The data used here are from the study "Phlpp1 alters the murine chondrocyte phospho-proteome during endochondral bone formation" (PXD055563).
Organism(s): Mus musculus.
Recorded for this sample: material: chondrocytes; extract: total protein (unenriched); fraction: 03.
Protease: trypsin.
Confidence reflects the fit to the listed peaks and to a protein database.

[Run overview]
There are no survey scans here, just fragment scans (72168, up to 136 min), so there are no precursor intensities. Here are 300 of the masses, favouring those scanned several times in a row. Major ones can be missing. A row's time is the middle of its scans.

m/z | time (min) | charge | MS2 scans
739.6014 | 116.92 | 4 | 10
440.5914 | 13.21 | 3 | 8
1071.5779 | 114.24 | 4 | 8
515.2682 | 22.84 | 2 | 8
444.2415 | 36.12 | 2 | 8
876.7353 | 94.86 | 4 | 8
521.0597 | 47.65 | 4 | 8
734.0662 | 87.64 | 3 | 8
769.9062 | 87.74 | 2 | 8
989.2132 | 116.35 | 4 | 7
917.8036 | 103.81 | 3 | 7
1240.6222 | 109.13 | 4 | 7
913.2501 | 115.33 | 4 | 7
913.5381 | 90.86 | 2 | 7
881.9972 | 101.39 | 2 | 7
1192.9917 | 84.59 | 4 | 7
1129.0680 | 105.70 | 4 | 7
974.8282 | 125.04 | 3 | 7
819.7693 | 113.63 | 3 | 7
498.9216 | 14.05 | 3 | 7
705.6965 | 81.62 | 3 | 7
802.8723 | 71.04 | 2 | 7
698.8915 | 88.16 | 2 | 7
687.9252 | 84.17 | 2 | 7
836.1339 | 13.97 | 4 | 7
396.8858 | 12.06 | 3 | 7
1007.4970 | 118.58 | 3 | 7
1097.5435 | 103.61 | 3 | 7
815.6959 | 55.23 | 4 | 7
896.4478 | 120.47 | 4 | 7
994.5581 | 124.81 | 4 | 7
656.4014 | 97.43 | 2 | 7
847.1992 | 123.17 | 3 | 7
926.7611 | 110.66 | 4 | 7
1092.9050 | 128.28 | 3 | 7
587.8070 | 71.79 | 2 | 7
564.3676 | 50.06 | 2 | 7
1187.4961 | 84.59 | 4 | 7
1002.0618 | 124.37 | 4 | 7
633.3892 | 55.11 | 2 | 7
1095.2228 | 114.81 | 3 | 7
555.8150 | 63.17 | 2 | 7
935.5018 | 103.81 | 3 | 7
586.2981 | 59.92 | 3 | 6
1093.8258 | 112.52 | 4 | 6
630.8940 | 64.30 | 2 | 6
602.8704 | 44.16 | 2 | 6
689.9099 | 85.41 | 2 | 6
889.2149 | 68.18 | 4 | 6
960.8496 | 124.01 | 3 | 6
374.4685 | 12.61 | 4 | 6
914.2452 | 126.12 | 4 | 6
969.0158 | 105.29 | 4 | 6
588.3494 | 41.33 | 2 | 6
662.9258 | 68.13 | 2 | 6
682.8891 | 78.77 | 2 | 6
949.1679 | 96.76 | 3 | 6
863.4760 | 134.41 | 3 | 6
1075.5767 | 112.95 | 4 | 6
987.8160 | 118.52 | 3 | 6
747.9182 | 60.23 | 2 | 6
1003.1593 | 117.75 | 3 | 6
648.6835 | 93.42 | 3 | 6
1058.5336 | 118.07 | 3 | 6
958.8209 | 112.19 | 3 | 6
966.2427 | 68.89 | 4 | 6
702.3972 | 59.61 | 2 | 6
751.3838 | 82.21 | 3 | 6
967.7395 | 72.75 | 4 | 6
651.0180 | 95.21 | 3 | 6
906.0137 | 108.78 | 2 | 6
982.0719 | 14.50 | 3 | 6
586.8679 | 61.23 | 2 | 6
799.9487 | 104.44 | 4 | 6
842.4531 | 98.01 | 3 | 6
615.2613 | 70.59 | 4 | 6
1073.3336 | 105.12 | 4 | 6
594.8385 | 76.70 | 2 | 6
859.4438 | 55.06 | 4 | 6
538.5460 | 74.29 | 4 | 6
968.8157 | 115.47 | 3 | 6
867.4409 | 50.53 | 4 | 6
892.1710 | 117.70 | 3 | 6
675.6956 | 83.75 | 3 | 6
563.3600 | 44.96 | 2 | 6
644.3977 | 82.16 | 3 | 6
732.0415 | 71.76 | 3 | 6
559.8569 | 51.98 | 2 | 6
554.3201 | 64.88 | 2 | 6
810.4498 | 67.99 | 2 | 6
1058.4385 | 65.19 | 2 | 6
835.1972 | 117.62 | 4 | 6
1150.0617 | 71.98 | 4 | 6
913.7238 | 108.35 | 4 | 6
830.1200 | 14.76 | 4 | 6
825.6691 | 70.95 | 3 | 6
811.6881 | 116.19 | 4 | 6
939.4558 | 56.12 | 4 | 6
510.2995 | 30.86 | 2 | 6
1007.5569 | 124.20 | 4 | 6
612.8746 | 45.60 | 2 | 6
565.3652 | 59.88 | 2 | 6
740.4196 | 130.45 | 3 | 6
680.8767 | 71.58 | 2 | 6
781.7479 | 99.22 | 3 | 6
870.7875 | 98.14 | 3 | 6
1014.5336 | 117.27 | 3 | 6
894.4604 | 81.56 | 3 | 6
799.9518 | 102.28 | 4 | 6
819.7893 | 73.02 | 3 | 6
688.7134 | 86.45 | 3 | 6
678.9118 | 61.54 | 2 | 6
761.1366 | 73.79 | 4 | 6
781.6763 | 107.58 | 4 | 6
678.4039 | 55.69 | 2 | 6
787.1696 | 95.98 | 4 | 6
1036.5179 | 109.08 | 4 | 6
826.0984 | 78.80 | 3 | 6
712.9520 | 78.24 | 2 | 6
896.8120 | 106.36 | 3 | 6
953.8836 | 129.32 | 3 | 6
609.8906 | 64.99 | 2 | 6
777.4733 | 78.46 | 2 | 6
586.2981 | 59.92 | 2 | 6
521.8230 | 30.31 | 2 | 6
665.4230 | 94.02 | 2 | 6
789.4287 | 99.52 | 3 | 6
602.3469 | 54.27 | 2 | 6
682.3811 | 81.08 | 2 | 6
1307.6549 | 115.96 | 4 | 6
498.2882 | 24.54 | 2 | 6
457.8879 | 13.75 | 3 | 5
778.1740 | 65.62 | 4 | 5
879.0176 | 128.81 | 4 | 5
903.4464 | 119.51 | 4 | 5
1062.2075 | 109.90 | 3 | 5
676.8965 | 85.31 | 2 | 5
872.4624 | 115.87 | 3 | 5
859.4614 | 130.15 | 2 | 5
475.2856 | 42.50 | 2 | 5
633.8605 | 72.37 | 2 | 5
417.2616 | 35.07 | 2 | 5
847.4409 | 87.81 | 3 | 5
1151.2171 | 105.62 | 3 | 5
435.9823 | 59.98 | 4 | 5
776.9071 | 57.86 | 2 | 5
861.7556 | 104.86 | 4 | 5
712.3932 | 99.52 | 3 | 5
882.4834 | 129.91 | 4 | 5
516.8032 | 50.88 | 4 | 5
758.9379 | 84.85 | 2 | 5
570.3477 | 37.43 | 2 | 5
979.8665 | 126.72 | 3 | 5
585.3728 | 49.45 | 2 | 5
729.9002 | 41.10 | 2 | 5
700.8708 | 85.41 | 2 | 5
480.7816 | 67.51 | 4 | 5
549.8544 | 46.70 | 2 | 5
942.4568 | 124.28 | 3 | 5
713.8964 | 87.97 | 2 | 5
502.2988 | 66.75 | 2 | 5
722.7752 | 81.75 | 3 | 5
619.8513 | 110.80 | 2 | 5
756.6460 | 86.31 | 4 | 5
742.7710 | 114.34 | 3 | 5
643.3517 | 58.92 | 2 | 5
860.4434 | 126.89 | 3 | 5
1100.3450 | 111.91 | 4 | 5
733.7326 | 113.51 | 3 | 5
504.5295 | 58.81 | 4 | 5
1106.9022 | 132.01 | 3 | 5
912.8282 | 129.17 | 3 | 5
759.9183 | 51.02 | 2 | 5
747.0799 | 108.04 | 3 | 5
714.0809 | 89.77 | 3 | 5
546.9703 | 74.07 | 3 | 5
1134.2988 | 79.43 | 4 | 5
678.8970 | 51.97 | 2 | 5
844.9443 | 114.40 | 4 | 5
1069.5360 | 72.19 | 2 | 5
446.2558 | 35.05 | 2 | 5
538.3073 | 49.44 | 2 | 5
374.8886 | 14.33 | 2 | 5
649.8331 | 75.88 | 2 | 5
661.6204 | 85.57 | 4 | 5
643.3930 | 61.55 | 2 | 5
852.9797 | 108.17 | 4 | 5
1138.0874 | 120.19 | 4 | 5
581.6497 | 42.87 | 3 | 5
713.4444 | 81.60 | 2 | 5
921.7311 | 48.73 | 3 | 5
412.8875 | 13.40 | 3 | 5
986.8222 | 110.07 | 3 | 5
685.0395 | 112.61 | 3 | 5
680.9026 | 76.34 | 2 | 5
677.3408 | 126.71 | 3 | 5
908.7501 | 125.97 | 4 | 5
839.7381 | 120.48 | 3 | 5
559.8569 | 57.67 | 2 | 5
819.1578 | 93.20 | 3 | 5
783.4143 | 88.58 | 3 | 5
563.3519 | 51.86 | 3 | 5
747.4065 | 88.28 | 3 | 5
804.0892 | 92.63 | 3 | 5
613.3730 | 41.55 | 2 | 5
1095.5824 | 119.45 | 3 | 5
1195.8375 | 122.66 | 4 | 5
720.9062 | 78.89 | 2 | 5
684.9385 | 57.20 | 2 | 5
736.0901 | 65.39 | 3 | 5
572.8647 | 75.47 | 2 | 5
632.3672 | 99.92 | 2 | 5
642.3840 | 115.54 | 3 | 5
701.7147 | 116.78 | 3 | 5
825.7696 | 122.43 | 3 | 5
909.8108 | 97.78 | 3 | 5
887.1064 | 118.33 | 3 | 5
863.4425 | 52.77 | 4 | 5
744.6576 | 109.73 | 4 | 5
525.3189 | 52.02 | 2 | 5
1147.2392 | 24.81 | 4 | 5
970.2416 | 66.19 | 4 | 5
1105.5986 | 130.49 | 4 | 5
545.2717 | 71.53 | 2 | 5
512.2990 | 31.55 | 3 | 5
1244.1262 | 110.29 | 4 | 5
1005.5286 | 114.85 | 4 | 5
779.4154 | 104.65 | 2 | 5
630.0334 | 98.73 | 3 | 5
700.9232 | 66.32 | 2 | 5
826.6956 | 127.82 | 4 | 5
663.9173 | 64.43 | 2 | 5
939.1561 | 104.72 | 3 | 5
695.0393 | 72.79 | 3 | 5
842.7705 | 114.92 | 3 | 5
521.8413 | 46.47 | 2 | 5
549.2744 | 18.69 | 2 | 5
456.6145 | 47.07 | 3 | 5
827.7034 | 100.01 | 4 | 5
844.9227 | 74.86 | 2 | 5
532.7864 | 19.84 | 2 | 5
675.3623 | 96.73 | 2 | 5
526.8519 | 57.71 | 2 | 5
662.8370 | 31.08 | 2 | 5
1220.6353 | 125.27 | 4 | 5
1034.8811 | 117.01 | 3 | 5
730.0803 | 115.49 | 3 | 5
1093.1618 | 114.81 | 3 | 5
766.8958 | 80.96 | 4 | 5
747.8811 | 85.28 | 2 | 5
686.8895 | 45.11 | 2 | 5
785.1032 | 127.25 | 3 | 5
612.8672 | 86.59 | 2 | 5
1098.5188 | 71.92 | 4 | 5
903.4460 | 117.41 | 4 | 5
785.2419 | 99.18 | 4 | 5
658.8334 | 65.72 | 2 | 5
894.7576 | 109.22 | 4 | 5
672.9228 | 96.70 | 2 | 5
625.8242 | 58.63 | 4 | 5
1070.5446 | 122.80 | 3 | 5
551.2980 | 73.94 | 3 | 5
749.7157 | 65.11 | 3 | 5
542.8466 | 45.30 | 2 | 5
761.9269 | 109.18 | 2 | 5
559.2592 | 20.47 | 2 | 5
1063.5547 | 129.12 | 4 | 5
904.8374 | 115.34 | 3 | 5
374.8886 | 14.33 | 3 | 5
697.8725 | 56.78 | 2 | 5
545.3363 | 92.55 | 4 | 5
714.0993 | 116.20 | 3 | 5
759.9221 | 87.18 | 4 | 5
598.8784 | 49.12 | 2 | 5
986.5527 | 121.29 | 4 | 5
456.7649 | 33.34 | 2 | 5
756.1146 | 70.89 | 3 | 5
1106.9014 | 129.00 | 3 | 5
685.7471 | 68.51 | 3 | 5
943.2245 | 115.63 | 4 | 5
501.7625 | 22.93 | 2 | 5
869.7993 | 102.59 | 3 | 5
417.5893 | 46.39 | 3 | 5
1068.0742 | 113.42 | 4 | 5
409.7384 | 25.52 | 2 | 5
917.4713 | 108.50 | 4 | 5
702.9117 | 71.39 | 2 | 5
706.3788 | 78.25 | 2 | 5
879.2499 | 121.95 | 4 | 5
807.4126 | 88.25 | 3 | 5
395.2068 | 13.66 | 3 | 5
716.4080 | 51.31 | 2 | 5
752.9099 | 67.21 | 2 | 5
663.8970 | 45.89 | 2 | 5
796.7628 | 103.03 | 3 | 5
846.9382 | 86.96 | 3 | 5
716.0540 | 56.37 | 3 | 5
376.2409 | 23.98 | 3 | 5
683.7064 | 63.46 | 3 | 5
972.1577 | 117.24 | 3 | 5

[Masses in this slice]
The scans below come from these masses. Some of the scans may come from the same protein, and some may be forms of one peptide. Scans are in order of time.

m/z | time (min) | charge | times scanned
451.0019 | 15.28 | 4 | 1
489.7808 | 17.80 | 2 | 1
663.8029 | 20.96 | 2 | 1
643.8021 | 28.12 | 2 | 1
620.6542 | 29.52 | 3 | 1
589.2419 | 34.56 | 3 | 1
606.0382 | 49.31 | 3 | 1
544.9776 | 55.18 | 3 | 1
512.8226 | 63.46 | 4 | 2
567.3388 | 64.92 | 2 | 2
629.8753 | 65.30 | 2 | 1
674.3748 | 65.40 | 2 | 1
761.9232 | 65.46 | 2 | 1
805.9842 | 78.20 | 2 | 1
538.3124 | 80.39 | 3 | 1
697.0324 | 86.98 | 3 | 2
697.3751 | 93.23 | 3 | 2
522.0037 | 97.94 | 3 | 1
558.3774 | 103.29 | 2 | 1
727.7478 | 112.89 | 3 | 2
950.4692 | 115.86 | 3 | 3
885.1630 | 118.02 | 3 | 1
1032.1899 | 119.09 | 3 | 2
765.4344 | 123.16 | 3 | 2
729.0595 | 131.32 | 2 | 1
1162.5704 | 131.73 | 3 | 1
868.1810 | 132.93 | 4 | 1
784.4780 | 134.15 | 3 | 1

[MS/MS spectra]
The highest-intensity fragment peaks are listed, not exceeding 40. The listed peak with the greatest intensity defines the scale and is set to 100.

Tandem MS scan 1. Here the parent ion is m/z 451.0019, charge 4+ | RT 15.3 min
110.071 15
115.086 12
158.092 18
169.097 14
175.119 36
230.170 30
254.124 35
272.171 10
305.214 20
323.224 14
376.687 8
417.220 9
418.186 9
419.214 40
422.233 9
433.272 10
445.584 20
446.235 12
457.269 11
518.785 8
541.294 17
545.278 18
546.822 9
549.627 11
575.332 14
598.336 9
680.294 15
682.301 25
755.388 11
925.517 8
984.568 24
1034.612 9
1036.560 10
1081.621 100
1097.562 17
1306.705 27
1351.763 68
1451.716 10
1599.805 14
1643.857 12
ID: no peptide assigned

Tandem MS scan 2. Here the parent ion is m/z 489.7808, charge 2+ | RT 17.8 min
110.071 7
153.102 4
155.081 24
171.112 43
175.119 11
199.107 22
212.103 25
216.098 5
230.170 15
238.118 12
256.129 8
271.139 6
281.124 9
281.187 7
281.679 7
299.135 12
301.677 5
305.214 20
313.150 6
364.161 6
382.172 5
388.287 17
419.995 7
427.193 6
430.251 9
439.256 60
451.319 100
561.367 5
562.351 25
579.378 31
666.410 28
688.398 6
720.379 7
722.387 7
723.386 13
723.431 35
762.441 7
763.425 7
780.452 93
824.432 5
ID: TPGGSQK(tmtpro)
Confidence in the match: firm, 99%
Alternative assignments: -
Protein: U2 snRNP-associated SURP motif-containing protein (U2surp, Q6NV83)
Peak identities: int(PG) at 155.08 | a2 at 171.11 | b2 at 199.11 | int(PGG) at 212.10 | int(SQ) at 216.10 | b3-H2O at 238.12 | b3 at 256.13 | int(PGGS) at 299.14 | intact tag at 305.21 | b4 at 313.15 | b5-H2O at 382.17 | int(PGGSQ) at 427.19 | y6-H2O^2+ at 430.25 | y6^2+ at 439.26 | y1 at 451.32 | y2-H2O at 561.37 | y2-NH3 at 562.35 | y2 at 579.38 | y3 at 666.41 | y4 at 723.43 | y5-H2O at 762.44 | y5-NH3 at 763.43 | y5 at 780.45

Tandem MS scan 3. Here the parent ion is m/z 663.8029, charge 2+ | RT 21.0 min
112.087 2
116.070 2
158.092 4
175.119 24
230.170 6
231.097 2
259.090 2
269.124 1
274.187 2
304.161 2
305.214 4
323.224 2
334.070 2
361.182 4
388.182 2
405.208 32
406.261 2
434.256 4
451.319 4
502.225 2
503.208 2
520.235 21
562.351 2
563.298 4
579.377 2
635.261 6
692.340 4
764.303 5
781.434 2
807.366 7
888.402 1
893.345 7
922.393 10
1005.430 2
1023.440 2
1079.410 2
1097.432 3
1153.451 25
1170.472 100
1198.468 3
ID: (tmtpro)-EEEDDTER
Confidence in the match: firm, 99%
Alternative assignments: -
Protein: Protein canopy homolog 4 (Cnpy4, Q8BQ47)
Peak identities: Imm-R-NH3 at 112.09 | y1-NH3 at 158.09 | y1 at 175.12 | int(TE) at 231.10 | int(EE) at 259.09 | y2 at 304.16 | intact tag at 305.21 | y3-NH3 at 388.18 | y3 at 405.21 | a1 at 406.26 | b1 at 434.26 | y4-H2O at 502.23 | y4-NH3 at 503.21 | y4 at 520.24 | b2 at 563.30 | y5 at 635.26 | b3 at 692.34 | y6 at 764.30 | b4 at 807.37 | y7 at 893.35 | b5 at 922.39 | b6-H2O at 1005.43 | b6 at 1023.44

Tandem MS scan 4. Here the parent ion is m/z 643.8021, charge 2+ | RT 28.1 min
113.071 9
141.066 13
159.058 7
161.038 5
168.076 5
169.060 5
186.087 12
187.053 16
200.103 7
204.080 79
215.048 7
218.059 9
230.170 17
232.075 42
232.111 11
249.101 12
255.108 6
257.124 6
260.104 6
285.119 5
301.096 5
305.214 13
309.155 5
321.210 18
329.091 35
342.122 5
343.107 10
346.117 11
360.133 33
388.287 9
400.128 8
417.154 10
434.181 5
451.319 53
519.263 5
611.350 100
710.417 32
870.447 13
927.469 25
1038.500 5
ID: C(cam)AQGC(cam)VC(cam)K(tmtpro)
Confidence in the match: firm, 99%
Alternative assignments: -
Protein: Metallothionein-1 (Mt1, P02802)
Peak identities: int(QG) at 186.09 | int(AQ) at 200.10 | a2 at 204.08 | int(GC(cam)) at 218.06 | b2 at 232.08 | int(C(cam)V-CO) at 232.11 | int(AQG) at 257.12 | int(C(cam)V) at 260.10 | intact tag at 305.21 | b3-H2O at 342.12 | b3-NH3 at 343.11 | int(QGC(cam)) at 346.12 | b3 at 360.13 | b4-NH3 at 400.13 | b4 at 417.15 | y1 at 451.32 | y2 at 611.35 | y3 at 710.42 | y4 at 870.45 | y5 at 927.47 | y6-NH3 at 1038.50

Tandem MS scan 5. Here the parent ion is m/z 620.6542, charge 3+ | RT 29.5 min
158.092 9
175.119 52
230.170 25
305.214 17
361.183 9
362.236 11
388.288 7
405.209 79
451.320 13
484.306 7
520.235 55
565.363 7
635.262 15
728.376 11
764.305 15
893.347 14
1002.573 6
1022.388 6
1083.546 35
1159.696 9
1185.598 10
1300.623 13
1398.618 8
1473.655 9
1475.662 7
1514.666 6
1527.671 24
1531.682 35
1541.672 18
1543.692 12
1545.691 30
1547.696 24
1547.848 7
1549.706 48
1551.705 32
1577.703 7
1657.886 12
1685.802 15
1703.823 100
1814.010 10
Relative to scan 3, the neutral mass is about 533.35 Da heavier. The peaks in common include that scan's y1, y3, y4, y5, y6 and y7.
ID: (tmtpro)-TK(tmtpro)EEEDDTER
Confidence in the match: firm, 99%
Alternative assignments: -
Protein: Protein canopy homolog 4 (Cnpy4, Q8BQ47)
Peak identities: y1-NH3 at 158.09 | y1 at 175.12 | intact tag at 305.21 | y3 at 405.21 | b3^2+ at 484.31 | y4 at 520.24 | y5 at 635.26 | b7^2+ at 728.38 | y6 at 764.31 | y7 at 893.35 | y8 at 1022.39

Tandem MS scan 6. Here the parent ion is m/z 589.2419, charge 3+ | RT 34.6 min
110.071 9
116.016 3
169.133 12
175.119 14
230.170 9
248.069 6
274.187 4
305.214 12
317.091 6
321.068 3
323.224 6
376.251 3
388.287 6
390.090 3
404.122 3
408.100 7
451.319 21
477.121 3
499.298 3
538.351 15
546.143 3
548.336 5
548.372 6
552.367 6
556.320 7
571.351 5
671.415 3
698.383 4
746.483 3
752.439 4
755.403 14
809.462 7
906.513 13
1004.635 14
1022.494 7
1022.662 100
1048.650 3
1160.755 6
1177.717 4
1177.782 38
ID: SC(cam)C(cam)SC(cam)C(cam)PVGC(cam)SK(tmtpro)
Confidence in the match: firm, 99%
Alternative assignments: -
Protein: Metallothionein-1 (Mt1, P02802)
Peak identities: b2 at 248.07 | intact tag at 305.21 | b3-H2O at 390.09 | b3 at 408.10 | y1 at 451.32 | b4-H2O at 477.12 | y2 at 538.35 | y3 at 698.38 | y4 at 755.40

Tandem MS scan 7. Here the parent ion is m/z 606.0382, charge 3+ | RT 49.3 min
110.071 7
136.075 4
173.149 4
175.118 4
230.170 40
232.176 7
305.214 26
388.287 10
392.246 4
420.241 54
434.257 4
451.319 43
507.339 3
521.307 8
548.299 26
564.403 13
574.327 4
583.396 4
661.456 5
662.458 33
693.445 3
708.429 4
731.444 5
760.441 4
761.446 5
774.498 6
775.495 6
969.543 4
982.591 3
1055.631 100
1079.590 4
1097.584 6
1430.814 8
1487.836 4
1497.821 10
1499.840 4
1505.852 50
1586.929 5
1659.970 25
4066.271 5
ID: (tmtpro)-K(tmtpro)EQEELK(tmtpro)
Confidence in the match: fair, 70%
Alternative assignments: (tmtpro)-EK(tmtpro)EQEIK(tmtpro) [speculative, 15%]
Another sequence also explains some of the peaks.
Protein: U2 snRNP-associated SURP motif-containing protein (U2surp, Q6NV83), if the peptide is right
Peak identities (best match): intact tag at 305.21 | y1 at 451.32 | y2 at 564.40 | y3 at 693.45 | y6 at 1079.59

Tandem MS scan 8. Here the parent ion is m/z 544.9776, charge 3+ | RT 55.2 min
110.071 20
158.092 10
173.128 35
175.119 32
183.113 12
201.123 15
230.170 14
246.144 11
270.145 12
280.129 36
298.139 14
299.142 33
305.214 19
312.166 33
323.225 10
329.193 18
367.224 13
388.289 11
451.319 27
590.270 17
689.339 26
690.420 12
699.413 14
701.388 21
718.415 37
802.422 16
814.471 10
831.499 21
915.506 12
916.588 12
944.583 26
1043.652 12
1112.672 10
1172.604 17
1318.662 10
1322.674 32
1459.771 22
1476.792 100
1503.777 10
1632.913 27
ID: (tmtpro)-RGAEIIVC(cam)TPGR
Confidence in the match: firm, 99%
Alternative assignments: -
Protein: Probable ATP-dependent RNA helicase DDX46 (Ddx46, Q569Z5)
Peak identities: y1-NH3 at 158.09 | y1 at 175.12 | intact tag at 305.21 | y3-NH3 at 312.17 | y3 at 329.19 | y5 at 590.27 | y6 at 689.34 | a4 at 690.42 | b10^2+ at 701.39 | b4 at 718.42 | y7 at 802.42 | b5-NH3 at 814.47 | b5 at 831.50 | y8 at 915.51 | a6 at 916.59 | b6 at 944.58 | b7 at 1043.65 | y11 at 1172.60 | prec at 1632.91

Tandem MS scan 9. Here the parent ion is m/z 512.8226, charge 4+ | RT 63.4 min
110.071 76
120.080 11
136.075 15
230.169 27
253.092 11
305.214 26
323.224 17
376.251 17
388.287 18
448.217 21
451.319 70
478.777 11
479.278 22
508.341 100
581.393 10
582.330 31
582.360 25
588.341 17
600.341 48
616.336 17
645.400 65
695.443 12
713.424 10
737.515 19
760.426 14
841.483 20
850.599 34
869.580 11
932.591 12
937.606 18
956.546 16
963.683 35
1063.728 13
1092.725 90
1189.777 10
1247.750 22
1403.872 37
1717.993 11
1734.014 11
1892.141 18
ID: (tmtpro)-K(tmtpro)LLEPVDHGK(tmtpro)
Confidence in the match: firm, 99%
Alternative assignments: -
Protein: Probable ATP-dependent RNA helicase DDX46 (Ddx46, Q569Z5)
Peak identities: Imm-H at 110.07 | int(DH) at 253.09 | intact tag at 305.21 | y1 at 451.32 | y6^2+ at 478.78 | y2 at 508.34 | y3 at 645.40 | b1 at 737.52 | y4 at 760.43 | y5-H2O at 841.48 | b2 at 850.60 | y6 at 956.55 | b3 at 963.68 | b4 at 1092.73 | b5 at 1189.78 | b7 at 1403.87

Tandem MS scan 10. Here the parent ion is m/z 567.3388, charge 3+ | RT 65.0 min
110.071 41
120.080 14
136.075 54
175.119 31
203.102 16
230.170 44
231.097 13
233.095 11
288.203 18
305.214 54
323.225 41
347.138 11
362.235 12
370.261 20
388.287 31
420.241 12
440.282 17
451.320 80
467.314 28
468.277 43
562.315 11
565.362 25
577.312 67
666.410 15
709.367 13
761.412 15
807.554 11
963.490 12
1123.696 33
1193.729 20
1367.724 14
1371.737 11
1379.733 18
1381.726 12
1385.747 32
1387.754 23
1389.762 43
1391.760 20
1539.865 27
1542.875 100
ID: (tmtpro)-K(tmtpro)AVTDAIMSR
Confidence in the match: good, 90%
Alternative assignments: -
Protein: E3 ubiquitin-protein ligase synoviolin (Syvn1, Q9DBY1)
Peak identities: y1 at 175.12 | intact tag at 305.21 | y5 at 577.31 | y9 at 963.49 | b5 at 1123.70

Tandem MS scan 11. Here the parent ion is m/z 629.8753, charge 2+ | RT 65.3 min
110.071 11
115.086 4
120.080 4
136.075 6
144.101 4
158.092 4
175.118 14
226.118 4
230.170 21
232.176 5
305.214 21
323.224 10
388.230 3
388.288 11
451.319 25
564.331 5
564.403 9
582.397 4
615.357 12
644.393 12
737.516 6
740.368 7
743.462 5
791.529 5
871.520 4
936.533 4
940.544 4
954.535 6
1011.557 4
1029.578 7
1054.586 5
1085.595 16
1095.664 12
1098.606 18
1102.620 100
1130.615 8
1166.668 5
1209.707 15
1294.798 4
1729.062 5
ID: (tmtpro)-PIEVQVGGR
Confidence in the match: fair, 70%
Alternative assignments: -
Protein: Probable ATP-dependent RNA helicase DDX46 (Ddx46, Q569Z5), if the peptide is right
Peak identities: y1-NH3 at 158.09 | y1 at 175.12 | intact tag at 305.21 | y4 at 388.23 | y6 at 615.36 | b3 at 644.39 | b4 at 743.46 | b5 at 871.52

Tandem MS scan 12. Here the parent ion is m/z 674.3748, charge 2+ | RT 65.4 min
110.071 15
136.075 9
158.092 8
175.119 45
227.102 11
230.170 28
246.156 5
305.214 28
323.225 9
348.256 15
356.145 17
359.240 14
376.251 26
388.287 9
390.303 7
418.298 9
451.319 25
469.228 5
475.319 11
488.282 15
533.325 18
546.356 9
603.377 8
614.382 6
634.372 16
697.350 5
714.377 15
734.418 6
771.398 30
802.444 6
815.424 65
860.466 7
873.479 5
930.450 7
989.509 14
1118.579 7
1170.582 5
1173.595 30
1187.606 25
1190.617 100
ID: (tmtpro)-LDTPEEIAR
Confidence in the match: firm, 99%
Alternative assignments: -
Protein: FMR1-interacting protein NUFIP1 (Nufip1, Q9QXX8)
Peak identities: y1-NH3 at 158.09 | y1 at 175.12 | y2 at 246.16 | intact tag at 305.21 | int(PEE) at 356.15 | y3 at 359.24 | a1 at 390.30 | b1 at 418.30 | int(PEEI) at 469.23 | y4 at 488.28 | b2 at 533.33 | b3 at 634.37 | y6-NH3 at 697.35 | y6 at 714.38 | y7 at 815.42 | b5 at 860.47 | y8 at 930.45 | b6 at 989.51
Probable second peptide in the scan: (tmtpro)-AVAGMYK(tmtpro)/2 at m/z 674.40, with y1 at 451.32 | b2 at 475.32 | b3 at 546.36 | b4 at 603.38 | y2 at 614.38 | b5 at 734.42 | y4 at 802.44 | y5 at 873.48

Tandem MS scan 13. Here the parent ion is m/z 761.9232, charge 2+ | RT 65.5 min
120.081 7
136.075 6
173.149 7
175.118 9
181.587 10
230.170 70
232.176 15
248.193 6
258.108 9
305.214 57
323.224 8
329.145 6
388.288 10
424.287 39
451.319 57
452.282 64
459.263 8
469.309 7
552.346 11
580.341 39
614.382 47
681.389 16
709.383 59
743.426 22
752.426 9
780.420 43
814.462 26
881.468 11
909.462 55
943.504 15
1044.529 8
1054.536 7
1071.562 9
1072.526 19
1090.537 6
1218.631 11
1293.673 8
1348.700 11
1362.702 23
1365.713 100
ID: (tmtpro)-FQEAEYK(tmtpro)
Confidence in the match: firm, 99%
Alternative assignments: -
Protein: C-type mannose receptor 2 (Mrc2, Q64449)
Peak identities: Imm-F at 120.08 | Imm-Y at 136.08 | int(QE) at 258.11 | intact tag at 305.21 | int(QEA) at 329.15 | a1 at 424.29 | y1 at 451.32 | b1 at 452.28 | a2 at 552.35 | b2 at 580.34 | y2 at 614.38 | a3 at 681.39 | b3 at 709.38 | y3 at 743.43 | a4 at 752.43 | b4 at 780.42 | y4 at 814.46 | a5 at 881.47 | b5 at 909.46 | y5 at 943.50 | a6 at 1044.53 | y6 at 1071.56 | b6 at 1072.53

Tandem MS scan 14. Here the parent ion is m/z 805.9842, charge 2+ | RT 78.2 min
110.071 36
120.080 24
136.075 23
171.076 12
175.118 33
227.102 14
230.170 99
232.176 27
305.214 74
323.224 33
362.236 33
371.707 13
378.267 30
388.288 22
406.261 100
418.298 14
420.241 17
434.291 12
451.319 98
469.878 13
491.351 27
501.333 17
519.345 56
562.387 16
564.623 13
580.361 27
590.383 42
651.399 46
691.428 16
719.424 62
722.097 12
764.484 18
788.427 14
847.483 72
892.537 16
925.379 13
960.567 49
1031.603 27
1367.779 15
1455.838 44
ID: (tmtpro)-TIAEQLAEK(tmtpro)
Confidence in the match: firm, 99%
Alternative assignments: -
Protein: Probable ATP-dependent RNA helicase DDX46 (Ddx46, Q569Z5)
Peak identities: intact tag at 305.21 | a1 at 378.27 | b1 at 406.26 | y1-NH3 at 434.29 | y1 at 451.32 | a2 at 491.35 | b2-H2O at 501.33 | b2 at 519.35 | a3 at 562.39 | y2 at 580.36 | b3 at 590.38 | y3 at 651.40 | a4 at 691.43 | b4 at 719.42 | y4 at 764.48 | b5 at 847.48 | y5 at 892.54 | b6 at 960.57 | b7 at 1031.60

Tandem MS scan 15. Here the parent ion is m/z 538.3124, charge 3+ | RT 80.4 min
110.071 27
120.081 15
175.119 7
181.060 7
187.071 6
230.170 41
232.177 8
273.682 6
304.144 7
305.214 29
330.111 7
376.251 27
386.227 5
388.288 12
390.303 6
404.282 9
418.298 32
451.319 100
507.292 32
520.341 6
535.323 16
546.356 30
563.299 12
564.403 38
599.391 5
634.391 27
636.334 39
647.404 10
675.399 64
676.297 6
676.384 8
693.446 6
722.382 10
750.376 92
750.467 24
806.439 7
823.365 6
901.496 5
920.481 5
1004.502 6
ID: (tmtpro)-AMENIGELK(tmtpro)
Confidence in the match: firm, 99%
Alternative assignments: -
Protein: Probable ATP-dependent RNA helicase DDX46 (Ddx46, Q569Z5)
Peak identities: int(GE) at 187.07 | intact tag at 305.21 | b1 at 376.25 | y1 at 451.32 | b2 at 507.29 | y2 at 564.40 | b3 at 636.33 | y3 at 693.45 | a4 at 722.38 | b4 at 750.38 | y4 at 750.47 | b6 at 920.48

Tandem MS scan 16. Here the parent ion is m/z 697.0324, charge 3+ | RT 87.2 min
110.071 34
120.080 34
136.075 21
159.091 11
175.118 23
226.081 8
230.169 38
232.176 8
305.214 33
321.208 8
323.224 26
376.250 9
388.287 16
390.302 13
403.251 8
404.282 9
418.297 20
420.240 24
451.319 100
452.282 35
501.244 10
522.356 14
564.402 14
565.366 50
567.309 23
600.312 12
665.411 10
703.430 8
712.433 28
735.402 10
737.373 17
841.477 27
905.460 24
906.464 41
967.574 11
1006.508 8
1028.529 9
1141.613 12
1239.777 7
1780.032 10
ID: (tmtpro)-FLFENQTPAHVYYR
Confidence in the match: firm, 99%
Alternative assignments: -
Protein: U2 snRNP-associated SURP motif-containing protein (U2surp, Q6NV83)
Peak identities: Imm-H at 110.07 | Imm-F at 120.08 | Imm-Y at 136.08 | y1 at 175.12 | intact tag at 305.21 | b1 at 452.28 | y3 at 501.24 | b2 at 565.37 | y4 at 600.31 | b3 at 712.43 | y5 at 737.37 | b4 at 841.48 | y7 at 905.46 | y8 at 1006.51

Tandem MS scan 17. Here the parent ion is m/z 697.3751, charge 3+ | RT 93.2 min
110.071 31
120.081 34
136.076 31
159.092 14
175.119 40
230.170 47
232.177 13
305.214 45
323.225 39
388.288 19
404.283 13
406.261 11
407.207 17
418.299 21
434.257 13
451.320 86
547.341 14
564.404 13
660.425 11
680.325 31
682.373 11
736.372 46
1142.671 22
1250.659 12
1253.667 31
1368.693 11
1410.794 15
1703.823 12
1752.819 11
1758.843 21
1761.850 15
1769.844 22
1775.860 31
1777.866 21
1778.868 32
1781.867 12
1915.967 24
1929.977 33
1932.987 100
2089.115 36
ID: (tmtpro)-MEDIK(tmtpro)ESIETMR
Confidence in the match: good, 90%
Alternative assignments: -
Protein: Transmembrane emp24 domain-containing protein 1 (Tmed1, Q3V009)
Peak identities: y1 at 175.12 | intact tag at 305.21 | y3 at 407.21 | b3 at 680.33 | y6 at 736.37 | y9 at 1410.79

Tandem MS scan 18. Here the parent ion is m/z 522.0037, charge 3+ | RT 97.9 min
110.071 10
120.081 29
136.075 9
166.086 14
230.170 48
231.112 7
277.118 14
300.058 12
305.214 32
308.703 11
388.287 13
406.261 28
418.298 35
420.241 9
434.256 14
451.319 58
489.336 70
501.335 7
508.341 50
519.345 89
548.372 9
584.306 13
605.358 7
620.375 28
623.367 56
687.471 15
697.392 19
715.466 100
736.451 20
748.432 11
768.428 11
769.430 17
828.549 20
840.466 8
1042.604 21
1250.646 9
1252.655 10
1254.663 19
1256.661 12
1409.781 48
ID: (tmtpro)-TIPVILDGK(tmtpro)
Confidence in the match: firm, 99%
Alternative assignments: -
Protein: ATP-dependent RNA helicase DDX54 (Ddx54, Q8K4L0)
Peak identities: intact tag at 305.21 | b1 at 406.26 | y1 at 451.32 | b2-H2O at 501.34 | y2 at 508.34 | b2 at 519.35 | y3-H2O at 605.36 | y3 at 623.37 | a4 at 687.47 | b4 at 715.47 | y4 at 736.45 | b5 at 828.55

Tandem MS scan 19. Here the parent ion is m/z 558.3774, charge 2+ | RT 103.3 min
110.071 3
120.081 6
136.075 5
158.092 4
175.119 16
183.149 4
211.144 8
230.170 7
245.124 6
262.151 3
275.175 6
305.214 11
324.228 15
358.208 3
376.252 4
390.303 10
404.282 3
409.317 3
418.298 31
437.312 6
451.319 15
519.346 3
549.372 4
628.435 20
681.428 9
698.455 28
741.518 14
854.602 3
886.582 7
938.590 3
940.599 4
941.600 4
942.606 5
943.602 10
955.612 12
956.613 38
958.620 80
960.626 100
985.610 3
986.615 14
ID: (tmtpro)-LPLLLSR
Confidence in the match: firm, 99%
Alternative assignments: -
Protein: Cytosolic purine 5'-nucleotidase (Nt5c2, Q3V1L4)
Peak identities: y1-NH3 at 158.09 | y1 at 175.12 | y2-NH3 at 245.12 | y2 at 262.15 | intact tag at 305.21 | int(PLL) at 324.23 | y3-NH3 at 358.21 | a1 at 390.30 | b1 at 418.30 | int(PLLL) at 437.31 | prec-H2O^2+ at 549.37 | b3 at 628.44 | y6-NH3 at 681.43 | y6 at 698.46 | b4 at 741.52 | b5 at 854.60

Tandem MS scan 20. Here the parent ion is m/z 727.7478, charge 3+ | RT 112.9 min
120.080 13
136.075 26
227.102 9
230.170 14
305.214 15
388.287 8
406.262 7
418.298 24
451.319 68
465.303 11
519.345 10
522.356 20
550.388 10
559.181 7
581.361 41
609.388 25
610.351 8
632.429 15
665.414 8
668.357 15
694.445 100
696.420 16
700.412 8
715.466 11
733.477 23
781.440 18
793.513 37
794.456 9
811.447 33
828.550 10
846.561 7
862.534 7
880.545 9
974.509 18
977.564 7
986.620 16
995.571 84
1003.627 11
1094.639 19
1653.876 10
ID: (tmtpro)-LYLVSDVLYN(deam)SSAK(tmtpro)
Confidence in the match: firm, 99%
Alternative assignments: -
Protein: U2 snRNP-associated SURP motif-containing protein (U2surp, Q6NV83)
Peak identities: Imm-Y at 136.08 | intact tag at 305.21 | b1 at 418.30 | y1 at 451.32 | y2 at 522.36 | b2 at 581.36 | y3 at 609.39 | b3 at 694.45 | y4 at 696.42 | b4 at 793.51 | y5 at 811.45 | b5-H2O at 862.53 | b5 at 880.55 | y6 at 974.51 | b6-H2O at 977.56 | b6 at 995.57 | b7 at 1094.64

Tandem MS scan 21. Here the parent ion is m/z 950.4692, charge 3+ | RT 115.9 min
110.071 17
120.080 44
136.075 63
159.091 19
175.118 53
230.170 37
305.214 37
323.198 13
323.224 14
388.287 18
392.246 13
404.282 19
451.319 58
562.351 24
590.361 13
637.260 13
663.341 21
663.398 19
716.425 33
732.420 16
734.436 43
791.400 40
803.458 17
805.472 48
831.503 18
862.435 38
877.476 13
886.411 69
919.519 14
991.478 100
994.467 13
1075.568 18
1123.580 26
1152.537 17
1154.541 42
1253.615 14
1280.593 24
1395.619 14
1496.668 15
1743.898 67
ID: (tmtpro)-GTVTAANSSFLTDGASAMLIMSEDR
Confidence in the match: firm, 99%
Alternative assignments: -
Protein: Trifunctional enzyme subunit beta, mitochondrial (Hadhb, Q99JY0)
Peak identities: Imm-F at 120.08 | y1 at 175.12 | intact tag at 305.21 | b3 at 562.35 | y5 at 637.26 | b4 at 663.40 | b5-H2O at 716.43 | b5 at 734.44 | b6 at 805.47 | b7 at 919.52 | y8 at 994.47 | b9-H2O at 1075.57 | y10 at 1152.54 | y12 at 1280.59 | y13 at 1395.62 | y14 at 1496.67

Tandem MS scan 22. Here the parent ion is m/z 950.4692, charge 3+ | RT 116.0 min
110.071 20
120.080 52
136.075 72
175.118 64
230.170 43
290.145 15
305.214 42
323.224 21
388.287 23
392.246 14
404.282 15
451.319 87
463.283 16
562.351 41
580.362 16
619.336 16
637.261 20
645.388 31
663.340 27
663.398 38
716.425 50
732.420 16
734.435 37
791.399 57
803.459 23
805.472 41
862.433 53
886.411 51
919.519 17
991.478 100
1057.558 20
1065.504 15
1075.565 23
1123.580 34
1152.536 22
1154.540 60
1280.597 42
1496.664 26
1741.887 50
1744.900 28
Same precursor as scan 21 and at about the same time. Recurring here: that scan's b5, b6, b7, y1, y5, y10, y12 and y14.
ID: (tmtpro)-GTVTAANSSFLTDGASAMLIMSEDR
Confidence in the match: firm, 99%
Alternative assignments: -
Protein: Trifunctional enzyme subunit beta, mitochondrial (Hadhb, Q99JY0)
Peak identities: Imm-F at 120.08 | y1 at 175.12 | y2 at 290.15 | intact tag at 305.21 | b2 at 463.28 | b3 at 562.35 | y5 at 637.26 | b4-H2O at 645.39 | b4 at 663.40 | b5-H2O at 716.43 | b5 at 734.44 | b6 at 805.47 | b7 at 919.52 | y9 at 1065.50 | b9-H2O at 1075.57 | y10 at 1152.54 | y12 at 1280.60 | y14 at 1496.66

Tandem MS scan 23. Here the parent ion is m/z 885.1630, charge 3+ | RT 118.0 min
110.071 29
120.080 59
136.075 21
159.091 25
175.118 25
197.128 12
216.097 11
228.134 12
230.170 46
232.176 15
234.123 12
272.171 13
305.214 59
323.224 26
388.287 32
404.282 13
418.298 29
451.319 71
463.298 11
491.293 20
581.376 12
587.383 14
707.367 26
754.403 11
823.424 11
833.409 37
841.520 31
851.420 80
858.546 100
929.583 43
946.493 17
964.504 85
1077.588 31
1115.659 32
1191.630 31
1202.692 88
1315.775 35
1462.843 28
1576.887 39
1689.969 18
ID: (tmtpro)-WTDGSIINFISWAPGK(tmtpro)PR
Confidence in the match: firm, 99%
Alternative assignments: -
Protein: C-type mannose receptor 2 (Mrc2, Q64449)
Peak identities: Imm-F at 120.08 | Imm-W at 159.09 | y1 at 175.12 | int(IN) at 228.13 | y2 at 272.17 | intact tag at 305.21 | a1 at 463.30 | b1 at 491.29 | int(PGK(tmtpro)) at 587.38 | b3 at 707.37 | a5 at 823.42 | b5-H2O at 833.41 | y5-NH3 at 841.52 | b5 at 851.42 | y5 at 858.55 | y6 at 929.58 | b6-H2O at 946.49 | b6 at 964.50 | b7 at 1077.59 | y7 at 1115.66 | b8 at 1191.63 | y8 at 1202.69 | y9 at 1315.78 | y10 at 1462.84 | y11 at 1576.89 | y12 at 1689.97

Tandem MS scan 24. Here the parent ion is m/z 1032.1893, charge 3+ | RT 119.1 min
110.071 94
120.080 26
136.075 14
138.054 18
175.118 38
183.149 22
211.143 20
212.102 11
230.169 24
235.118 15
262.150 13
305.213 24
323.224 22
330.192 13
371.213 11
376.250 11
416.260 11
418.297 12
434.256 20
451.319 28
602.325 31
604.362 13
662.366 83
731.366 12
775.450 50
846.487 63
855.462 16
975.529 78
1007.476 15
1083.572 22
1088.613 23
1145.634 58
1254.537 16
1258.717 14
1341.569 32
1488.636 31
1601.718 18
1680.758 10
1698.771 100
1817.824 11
ID: (tmtpro)-ELDLAELGLHPLFSSC(cam)FEEGELQR as its M+1 isotope
Confidence in the match: firm, 99%
Alternative assignments: -
Protein: ATP-dependent RNA helicase DDX54 (Ddx54, Q8K4L0)
Peak identities: Imm-H at 110.07 | Imm-F at 120.08 | y1 at 175.12 | int(PL-CO) at 183.15 | int(PL) at 211.14 | int(HP) at 235.12 | intact tag at 305.21 | y3 at 416.26 | b1 at 434.26 | y5 at 602.33 | b3 at 662.37 | y6 at 731.37 | b4 at 775.45 | b5 at 846.49 | b6 at 975.53 | y8 at 1007.48 | b7 at 1088.61 | b8 at 1145.63 | y10 at 1254.54 | b9 at 1258.72 | y11 at 1341.57 | y12 at 1488.64 | y13 at 1601.72 | y14-H2O at 1680.76 | y14 at 1698.77 | y15-H2O at 1817.82

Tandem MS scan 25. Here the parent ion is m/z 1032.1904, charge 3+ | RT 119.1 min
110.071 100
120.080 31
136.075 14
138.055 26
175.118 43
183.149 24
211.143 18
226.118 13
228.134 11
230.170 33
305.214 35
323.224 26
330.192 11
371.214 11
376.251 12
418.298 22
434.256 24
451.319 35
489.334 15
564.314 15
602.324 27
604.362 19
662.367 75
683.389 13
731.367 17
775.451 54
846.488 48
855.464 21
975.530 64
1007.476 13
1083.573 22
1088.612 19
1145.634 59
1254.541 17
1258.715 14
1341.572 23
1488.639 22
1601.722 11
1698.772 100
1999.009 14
ID: (tmtpro)-ELDLAELGLHPLFSSC(cam)FEEGELQR as its M+1 isotope
Confidence in the match: firm, 99%
Alternative assignments: -
Protein: ATP-dependent RNA helicase DDX54 (Ddx54, Q8K4L0)
Peak identities: Imm-H at 110.07 | Imm-F at 120.08 | y1 at 175.12 | int(PL-CO) at 183.15 | int(PL) at 211.14 | intact tag at 305.21 | b1 at 434.26 | y5 at 602.32 | b3 at 662.37 | y6 at 731.37 | b4 at 775.45 | b5 at 846.49 | b6 at 975.53 | y8 at 1007.48 | b7 at 1088.61 | b8 at 1145.63 | y10 at 1254.54 | b9 at 1258.72 | y11 at 1341.57 | y12 at 1488.64 | y13 at 1601.72 | y14 at 1698.77

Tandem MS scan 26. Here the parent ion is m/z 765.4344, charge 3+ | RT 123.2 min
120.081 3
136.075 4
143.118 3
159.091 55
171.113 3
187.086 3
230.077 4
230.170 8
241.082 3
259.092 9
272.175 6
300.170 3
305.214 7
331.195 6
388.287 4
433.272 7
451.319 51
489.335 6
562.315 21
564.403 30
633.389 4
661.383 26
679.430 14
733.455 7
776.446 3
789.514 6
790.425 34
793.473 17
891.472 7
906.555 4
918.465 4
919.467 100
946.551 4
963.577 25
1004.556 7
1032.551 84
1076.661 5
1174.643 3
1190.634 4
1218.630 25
ID: (tmtpro)-QEVEELWIGLNDLK(tmtpro)
Confidence in the match: firm, 99%
Alternative assignments: -
Protein: C-type mannose receptor 2 (Mrc2, Q64449)
Peak identities: int(IG-CO) at 143.12 | Imm-W at 159.09 | int(IG) at 171.11 | int(ND) at 230.08 | int(EE-H2O) at 241.08 | int(EE) at 259.09 | int(LW-CO) at 272.18 | int(LW) at 300.17 | intact tag at 305.21 | b1 at 433.27 | y1 at 451.32 | b2 at 562.32 | y2 at 564.40 | a3 at 633.39 | b3 at 661.38 | y3 at 679.43 | y4-NH3 at 776.45 | b4 at 790.43 | y4 at 793.47 | a5 at 891.47 | y5 at 906.56 | b5 at 919.47 | y6-NH3 at 946.55 | y6 at 963.58 | a6 at 1004.56 | b6 at 1032.55 | y7 at 1076.66 | a7 at 1190.63 | b7 at 1218.63

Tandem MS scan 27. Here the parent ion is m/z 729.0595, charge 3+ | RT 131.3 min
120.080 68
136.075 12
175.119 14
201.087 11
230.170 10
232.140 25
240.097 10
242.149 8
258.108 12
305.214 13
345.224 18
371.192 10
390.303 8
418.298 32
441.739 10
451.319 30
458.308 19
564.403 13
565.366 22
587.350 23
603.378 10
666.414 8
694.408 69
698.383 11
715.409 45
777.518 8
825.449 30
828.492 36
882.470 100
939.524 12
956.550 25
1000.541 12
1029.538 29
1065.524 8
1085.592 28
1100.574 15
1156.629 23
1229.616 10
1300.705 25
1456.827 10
ID: (tmtpro)-LFEMGFAEQLQEIIGR
Confidence in the match: firm, 99%
Alternative assignments: -
Protein: ATP-dependent RNA helicase DDX54 (Ddx54, Q8K4L0)
Peak identities: Imm-F at 120.08 | y1 at 175.12 | int(AE) at 201.09 | y2 at 232.14 | int(EQ-H2O) at 240.10 | int(QL) at 242.15 | int(EQ) at 258.11 | intact tag at 305.21 | y3 at 345.22 | int(EQL) at 371.19 | a1 at 390.30 | b1 at 418.30 | y4 at 458.31 | b2 at 565.37 | y5 at 587.35 | a3 at 666.41 | b3 at 694.41 | y6-NH3 at 698.38 | y6 at 715.41 | b4 at 825.45 | y7 at 828.49 | b5 at 882.47 | y8-NH3 at 939.52 | y8 at 956.55 | b6 at 1029.54 | y9 at 1085.59 | b7 at 1100.57 | y10 at 1156.63 | b8 at 1229.62

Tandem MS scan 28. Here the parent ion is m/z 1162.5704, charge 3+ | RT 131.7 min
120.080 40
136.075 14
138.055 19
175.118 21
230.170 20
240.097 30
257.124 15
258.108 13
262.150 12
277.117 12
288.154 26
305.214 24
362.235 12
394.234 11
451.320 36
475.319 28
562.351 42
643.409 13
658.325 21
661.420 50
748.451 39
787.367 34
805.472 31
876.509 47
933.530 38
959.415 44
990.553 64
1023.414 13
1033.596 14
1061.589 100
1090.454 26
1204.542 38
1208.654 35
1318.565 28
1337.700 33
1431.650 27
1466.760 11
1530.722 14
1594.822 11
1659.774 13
ID: (tmtpro)-GLSVSGAGGAFEQQVAGAVLDLMGDEAQNM(ox)SR
Confidence in the match: fair, 80%
Alternative assignments: (tmtpro)-GLSVSGAGGAFEQQVAGAVLDLM(ox)GDEAQNMSR [speculative, 10%]
The peaks do not settle the modification site.
Protein: ATP-dependent RNA helicase DDX54 (Ddx54, Q8K4L0)
Peak identities (best match): Imm-F at 120.08 | y1 at 175.12 | int(EQ-H2O) at 240.10 | int(QQ) at 257.12 | int(EQ) at 258.11 | y2 at 262.15 | int(FE) at 277.12 | intact tag at 305.21 | b1 at 362.24 | b2 at 475.32 | b3 at 562.35 | b4-H2O at 643.41 | y6-CH4SO at 658.33 | b4 at 661.42 | b5 at 748.45 | y7-CH4SO at 787.37 | b6 at 805.47 | b7 at 876.51 | b8 at 933.53 | y9-CH4SO at 959.42 | b9 at 990.55 | y9 at 1023.41 | a10 at 1033.60 | b10 at 1061.59 | y10-CH4SO at 1090.45 | y22-NH3^2+ at 1204.54 | b11 at 1208.65 | y12-CH4SO at 1318.57 | b12 at 1337.70 | y13-CH4SO at 1431.65 | y14-CH4SO at 1530.72

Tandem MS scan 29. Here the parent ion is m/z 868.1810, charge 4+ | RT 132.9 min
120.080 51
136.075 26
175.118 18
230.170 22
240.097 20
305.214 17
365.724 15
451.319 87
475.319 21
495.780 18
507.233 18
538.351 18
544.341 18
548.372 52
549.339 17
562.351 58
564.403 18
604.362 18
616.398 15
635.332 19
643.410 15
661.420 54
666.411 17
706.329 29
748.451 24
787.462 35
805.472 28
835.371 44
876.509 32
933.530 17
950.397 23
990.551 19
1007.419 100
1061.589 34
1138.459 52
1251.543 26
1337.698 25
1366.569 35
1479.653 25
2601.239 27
ID: (tmtpro)-GLSVSGAGGAFEQQVAGAVLDLMGDEAQNMSR
Confidence in the match: firm, 99%
Alternative assignments: -
Protein: ATP-dependent RNA helicase DDX54 (Ddx54, Q8K4L0)
Peak identities: Imm-F at 120.08 | y1 at 175.12 | intact tag at 305.21 | b2 at 475.32 | y4 at 507.23 | b3-H2O at 544.34 | b3 at 562.35 | b4-H2O at 643.41 | b4 at 661.42 | y6 at 706.33 | b5 at 748.45 | b6-H2O at 787.46 | b6 at 805.47 | y7 at 835.37 | b7 at 876.51 | b8 at 933.53 | y8 at 950.40 | b9 at 990.55 | y9 at 1007.42 | b10 at 1061.59 | y10 at 1138.46 | y11 at 1251.54 | b12 at 1337.70 | y12 at 1366.57 | y13 at 1479.65

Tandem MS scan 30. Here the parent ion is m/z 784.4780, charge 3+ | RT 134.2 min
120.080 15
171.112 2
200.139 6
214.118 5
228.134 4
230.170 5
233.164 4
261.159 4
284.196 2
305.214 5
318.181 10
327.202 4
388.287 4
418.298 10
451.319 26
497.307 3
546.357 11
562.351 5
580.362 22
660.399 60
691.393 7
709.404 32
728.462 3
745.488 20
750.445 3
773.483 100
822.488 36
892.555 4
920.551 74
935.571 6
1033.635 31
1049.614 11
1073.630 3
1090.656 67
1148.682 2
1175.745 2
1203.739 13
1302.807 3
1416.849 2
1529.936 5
ID: (tmtpro)-LQNIFLGLVNIIEEK(tmtpro)
Confidence in the match: firm, 99%
Alternative assignments: -
Protein: U2 snRNP-associated SURP motif-containing protein (U2surp, Q6NV83)
Peak identities: Imm-F at 120.08 | int(LG) at 171.11 | int(NI-CO) at 200.14 | int(VN) at 214.12 | int(NI) at 228.13 | int(IF-CO) at 233.16 | int(IF) at 261.16 | int(LGL) at 284.20 | intact tag at 305.21 | int(FLG) at 318.18 | int(LVN) at 327.20 | b1 at 418.30 | y1 at 451.32 | b2 at 546.36 | y2-H2O at 562.35 | y2 at 580.36 | b3 at 660.40 | y3-H2O at 691.39 | y3 at 709.40 | a4 at 745.49 | b4 at 773.48 | y4 at 822.49 | a5 at 892.56 | b5 at 920.55 | y5 at 935.57 | b6 at 1033.64 | y6 at 1049.61 | b7-NH3 at 1073.63 | b7 at 1090.66 | y7 at 1148.68 | a8 at 1175.75 | b8 at 1203.74 | b9 at 1302.81 | b10 at 1416.85 | b11 at 1529.94

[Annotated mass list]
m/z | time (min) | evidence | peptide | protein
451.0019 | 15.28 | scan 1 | no label | -
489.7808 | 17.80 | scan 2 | TPGGSQK(tmtpro) | U2surp
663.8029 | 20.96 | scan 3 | (tmtpro)-EEEDDTER | Cnpy4
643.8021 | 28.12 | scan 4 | C(cam)AQGC(cam)VC(cam)K(tmtpro) | Mt1
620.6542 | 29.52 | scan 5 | (tmtpro)-TK(tmtpro)EEEDDTER | Cnpy4
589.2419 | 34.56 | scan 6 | SC(cam)C(cam)SC(cam)C(cam)PVGC(cam)SK(tmtpro) | Mt1
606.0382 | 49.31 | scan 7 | (tmtpro)-K(tmtpro)EQEELK(tmtpro) (uncertain) | U2surp, if the peptide is right
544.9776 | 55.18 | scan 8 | (tmtpro)-RGAEIIVC(cam)TPGR | Ddx46
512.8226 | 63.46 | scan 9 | (tmtpro)-K(tmtpro)LLEPVDHGK(tmtpro) | Ddx46
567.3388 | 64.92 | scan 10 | (tmtpro)-K(tmtpro)AVTDAIMSR | Syvn1
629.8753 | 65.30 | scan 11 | (tmtpro)-PIEVQVGGR (uncertain) | Ddx46, if the peptide is right
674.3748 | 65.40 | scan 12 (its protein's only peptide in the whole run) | (tmtpro)-LDTPEEIAR | Nufip1 (rests on one peptide)
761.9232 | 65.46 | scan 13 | (tmtpro)-FQEAEYK(tmtpro) | Mrc2
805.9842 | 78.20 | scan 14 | (tmtpro)-TIAEQLAEK(tmtpro) | Ddx46
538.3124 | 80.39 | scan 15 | (tmtpro)-AMENIGELK(tmtpro) | Ddx46
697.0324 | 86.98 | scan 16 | (tmtpro)-FLFENQTPAHVYYR | U2surp
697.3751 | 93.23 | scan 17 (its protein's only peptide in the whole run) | (tmtpro)-MEDIK(tmtpro)ESIETMR | Tmed1 (rests on one peptide)
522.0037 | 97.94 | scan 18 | (tmtpro)-TIPVILDGK(tmtpro) | Ddx54
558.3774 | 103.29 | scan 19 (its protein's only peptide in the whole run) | (tmtpro)-LPLLLSR | Nt5c2 (rests on one peptide)
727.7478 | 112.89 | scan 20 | (tmtpro)-LYLVSDVLYN(deam)SSAK(tmtpro) | U2surp
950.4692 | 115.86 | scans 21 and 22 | (tmtpro)-GTVTAANSSFLTDGASAMLIMSEDR | Hadhb
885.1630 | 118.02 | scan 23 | (tmtpro)-WTDGSIINFISWAPGK(tmtpro)PR | Mrc2
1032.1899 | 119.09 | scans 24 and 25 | (tmtpro)-ELDLAELGLHPLFSSC(cam)FEEGELQR as its M+1 isotope | Ddx54
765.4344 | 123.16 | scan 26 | (tmtpro)-QEVEELWIGLNDLK(tmtpro) | Mrc2
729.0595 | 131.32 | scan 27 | (tmtpro)-LFEMGFAEQLQEIIGR | Ddx54
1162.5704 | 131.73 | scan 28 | (tmtpro)-GLSVSGAGGAFEQQVAGAVLDLMGDEAQNM(ox)SR (site uncertain) | Ddx54
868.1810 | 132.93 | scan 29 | (tmtpro)-GLSVSGAGGAFEQQVAGAVLDLMGDEAQNMSR | Ddx54
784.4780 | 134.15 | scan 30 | (tmtpro)-LQNIFLGLVNIIEEK(tmtpro) | U2surp

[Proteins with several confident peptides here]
- Scans 2, 16, 20 and 30: 4 peptides of U2 snRNP-associated SURP motif-containing protein (U2surp, Q6NV83). These scans cover residues 5-11, 461-474, 595-608 and 671-685 of its 1029 residues. Scan 7 may belong here too.
- Scans 3 and 5: 2 peptides of Protein canopy homolog 4 (Cnpy4, Q8BQ47). These scans cover residues 30-39 of its 245 residues.
- Scans 4 and 6: 2 peptides of Metallothionein-1 (Mt1, P02802). These scans cover residues 32-51 of its 61 residues.
- Scans 8, 9, 14 and 15: 4 peptides of Probable ATP-dependent RNA helicase DDX46 (Ddx46, Q569Z5). These scans cover residues 178-186, 316-325, 494-505 and 896-904 of its 1032 residues. Scan 11 may belong here too.
- Scans 13, 23 and 26: 3 peptides of C-type mannose receptor 2 (Mrc2, Q64449). These scans cover residues 434-447, 831-837 and 901-918 of its 1479 residues.
- Scans 18, 24, 25, 27, 28 and 29: 4 peptides of ATP-dependent RNA helicase DDX54 (Ddx54, Q8K4L0). These scans cover residues 125-133, 251-266, 537-560 and 686-717 of its 874 residues.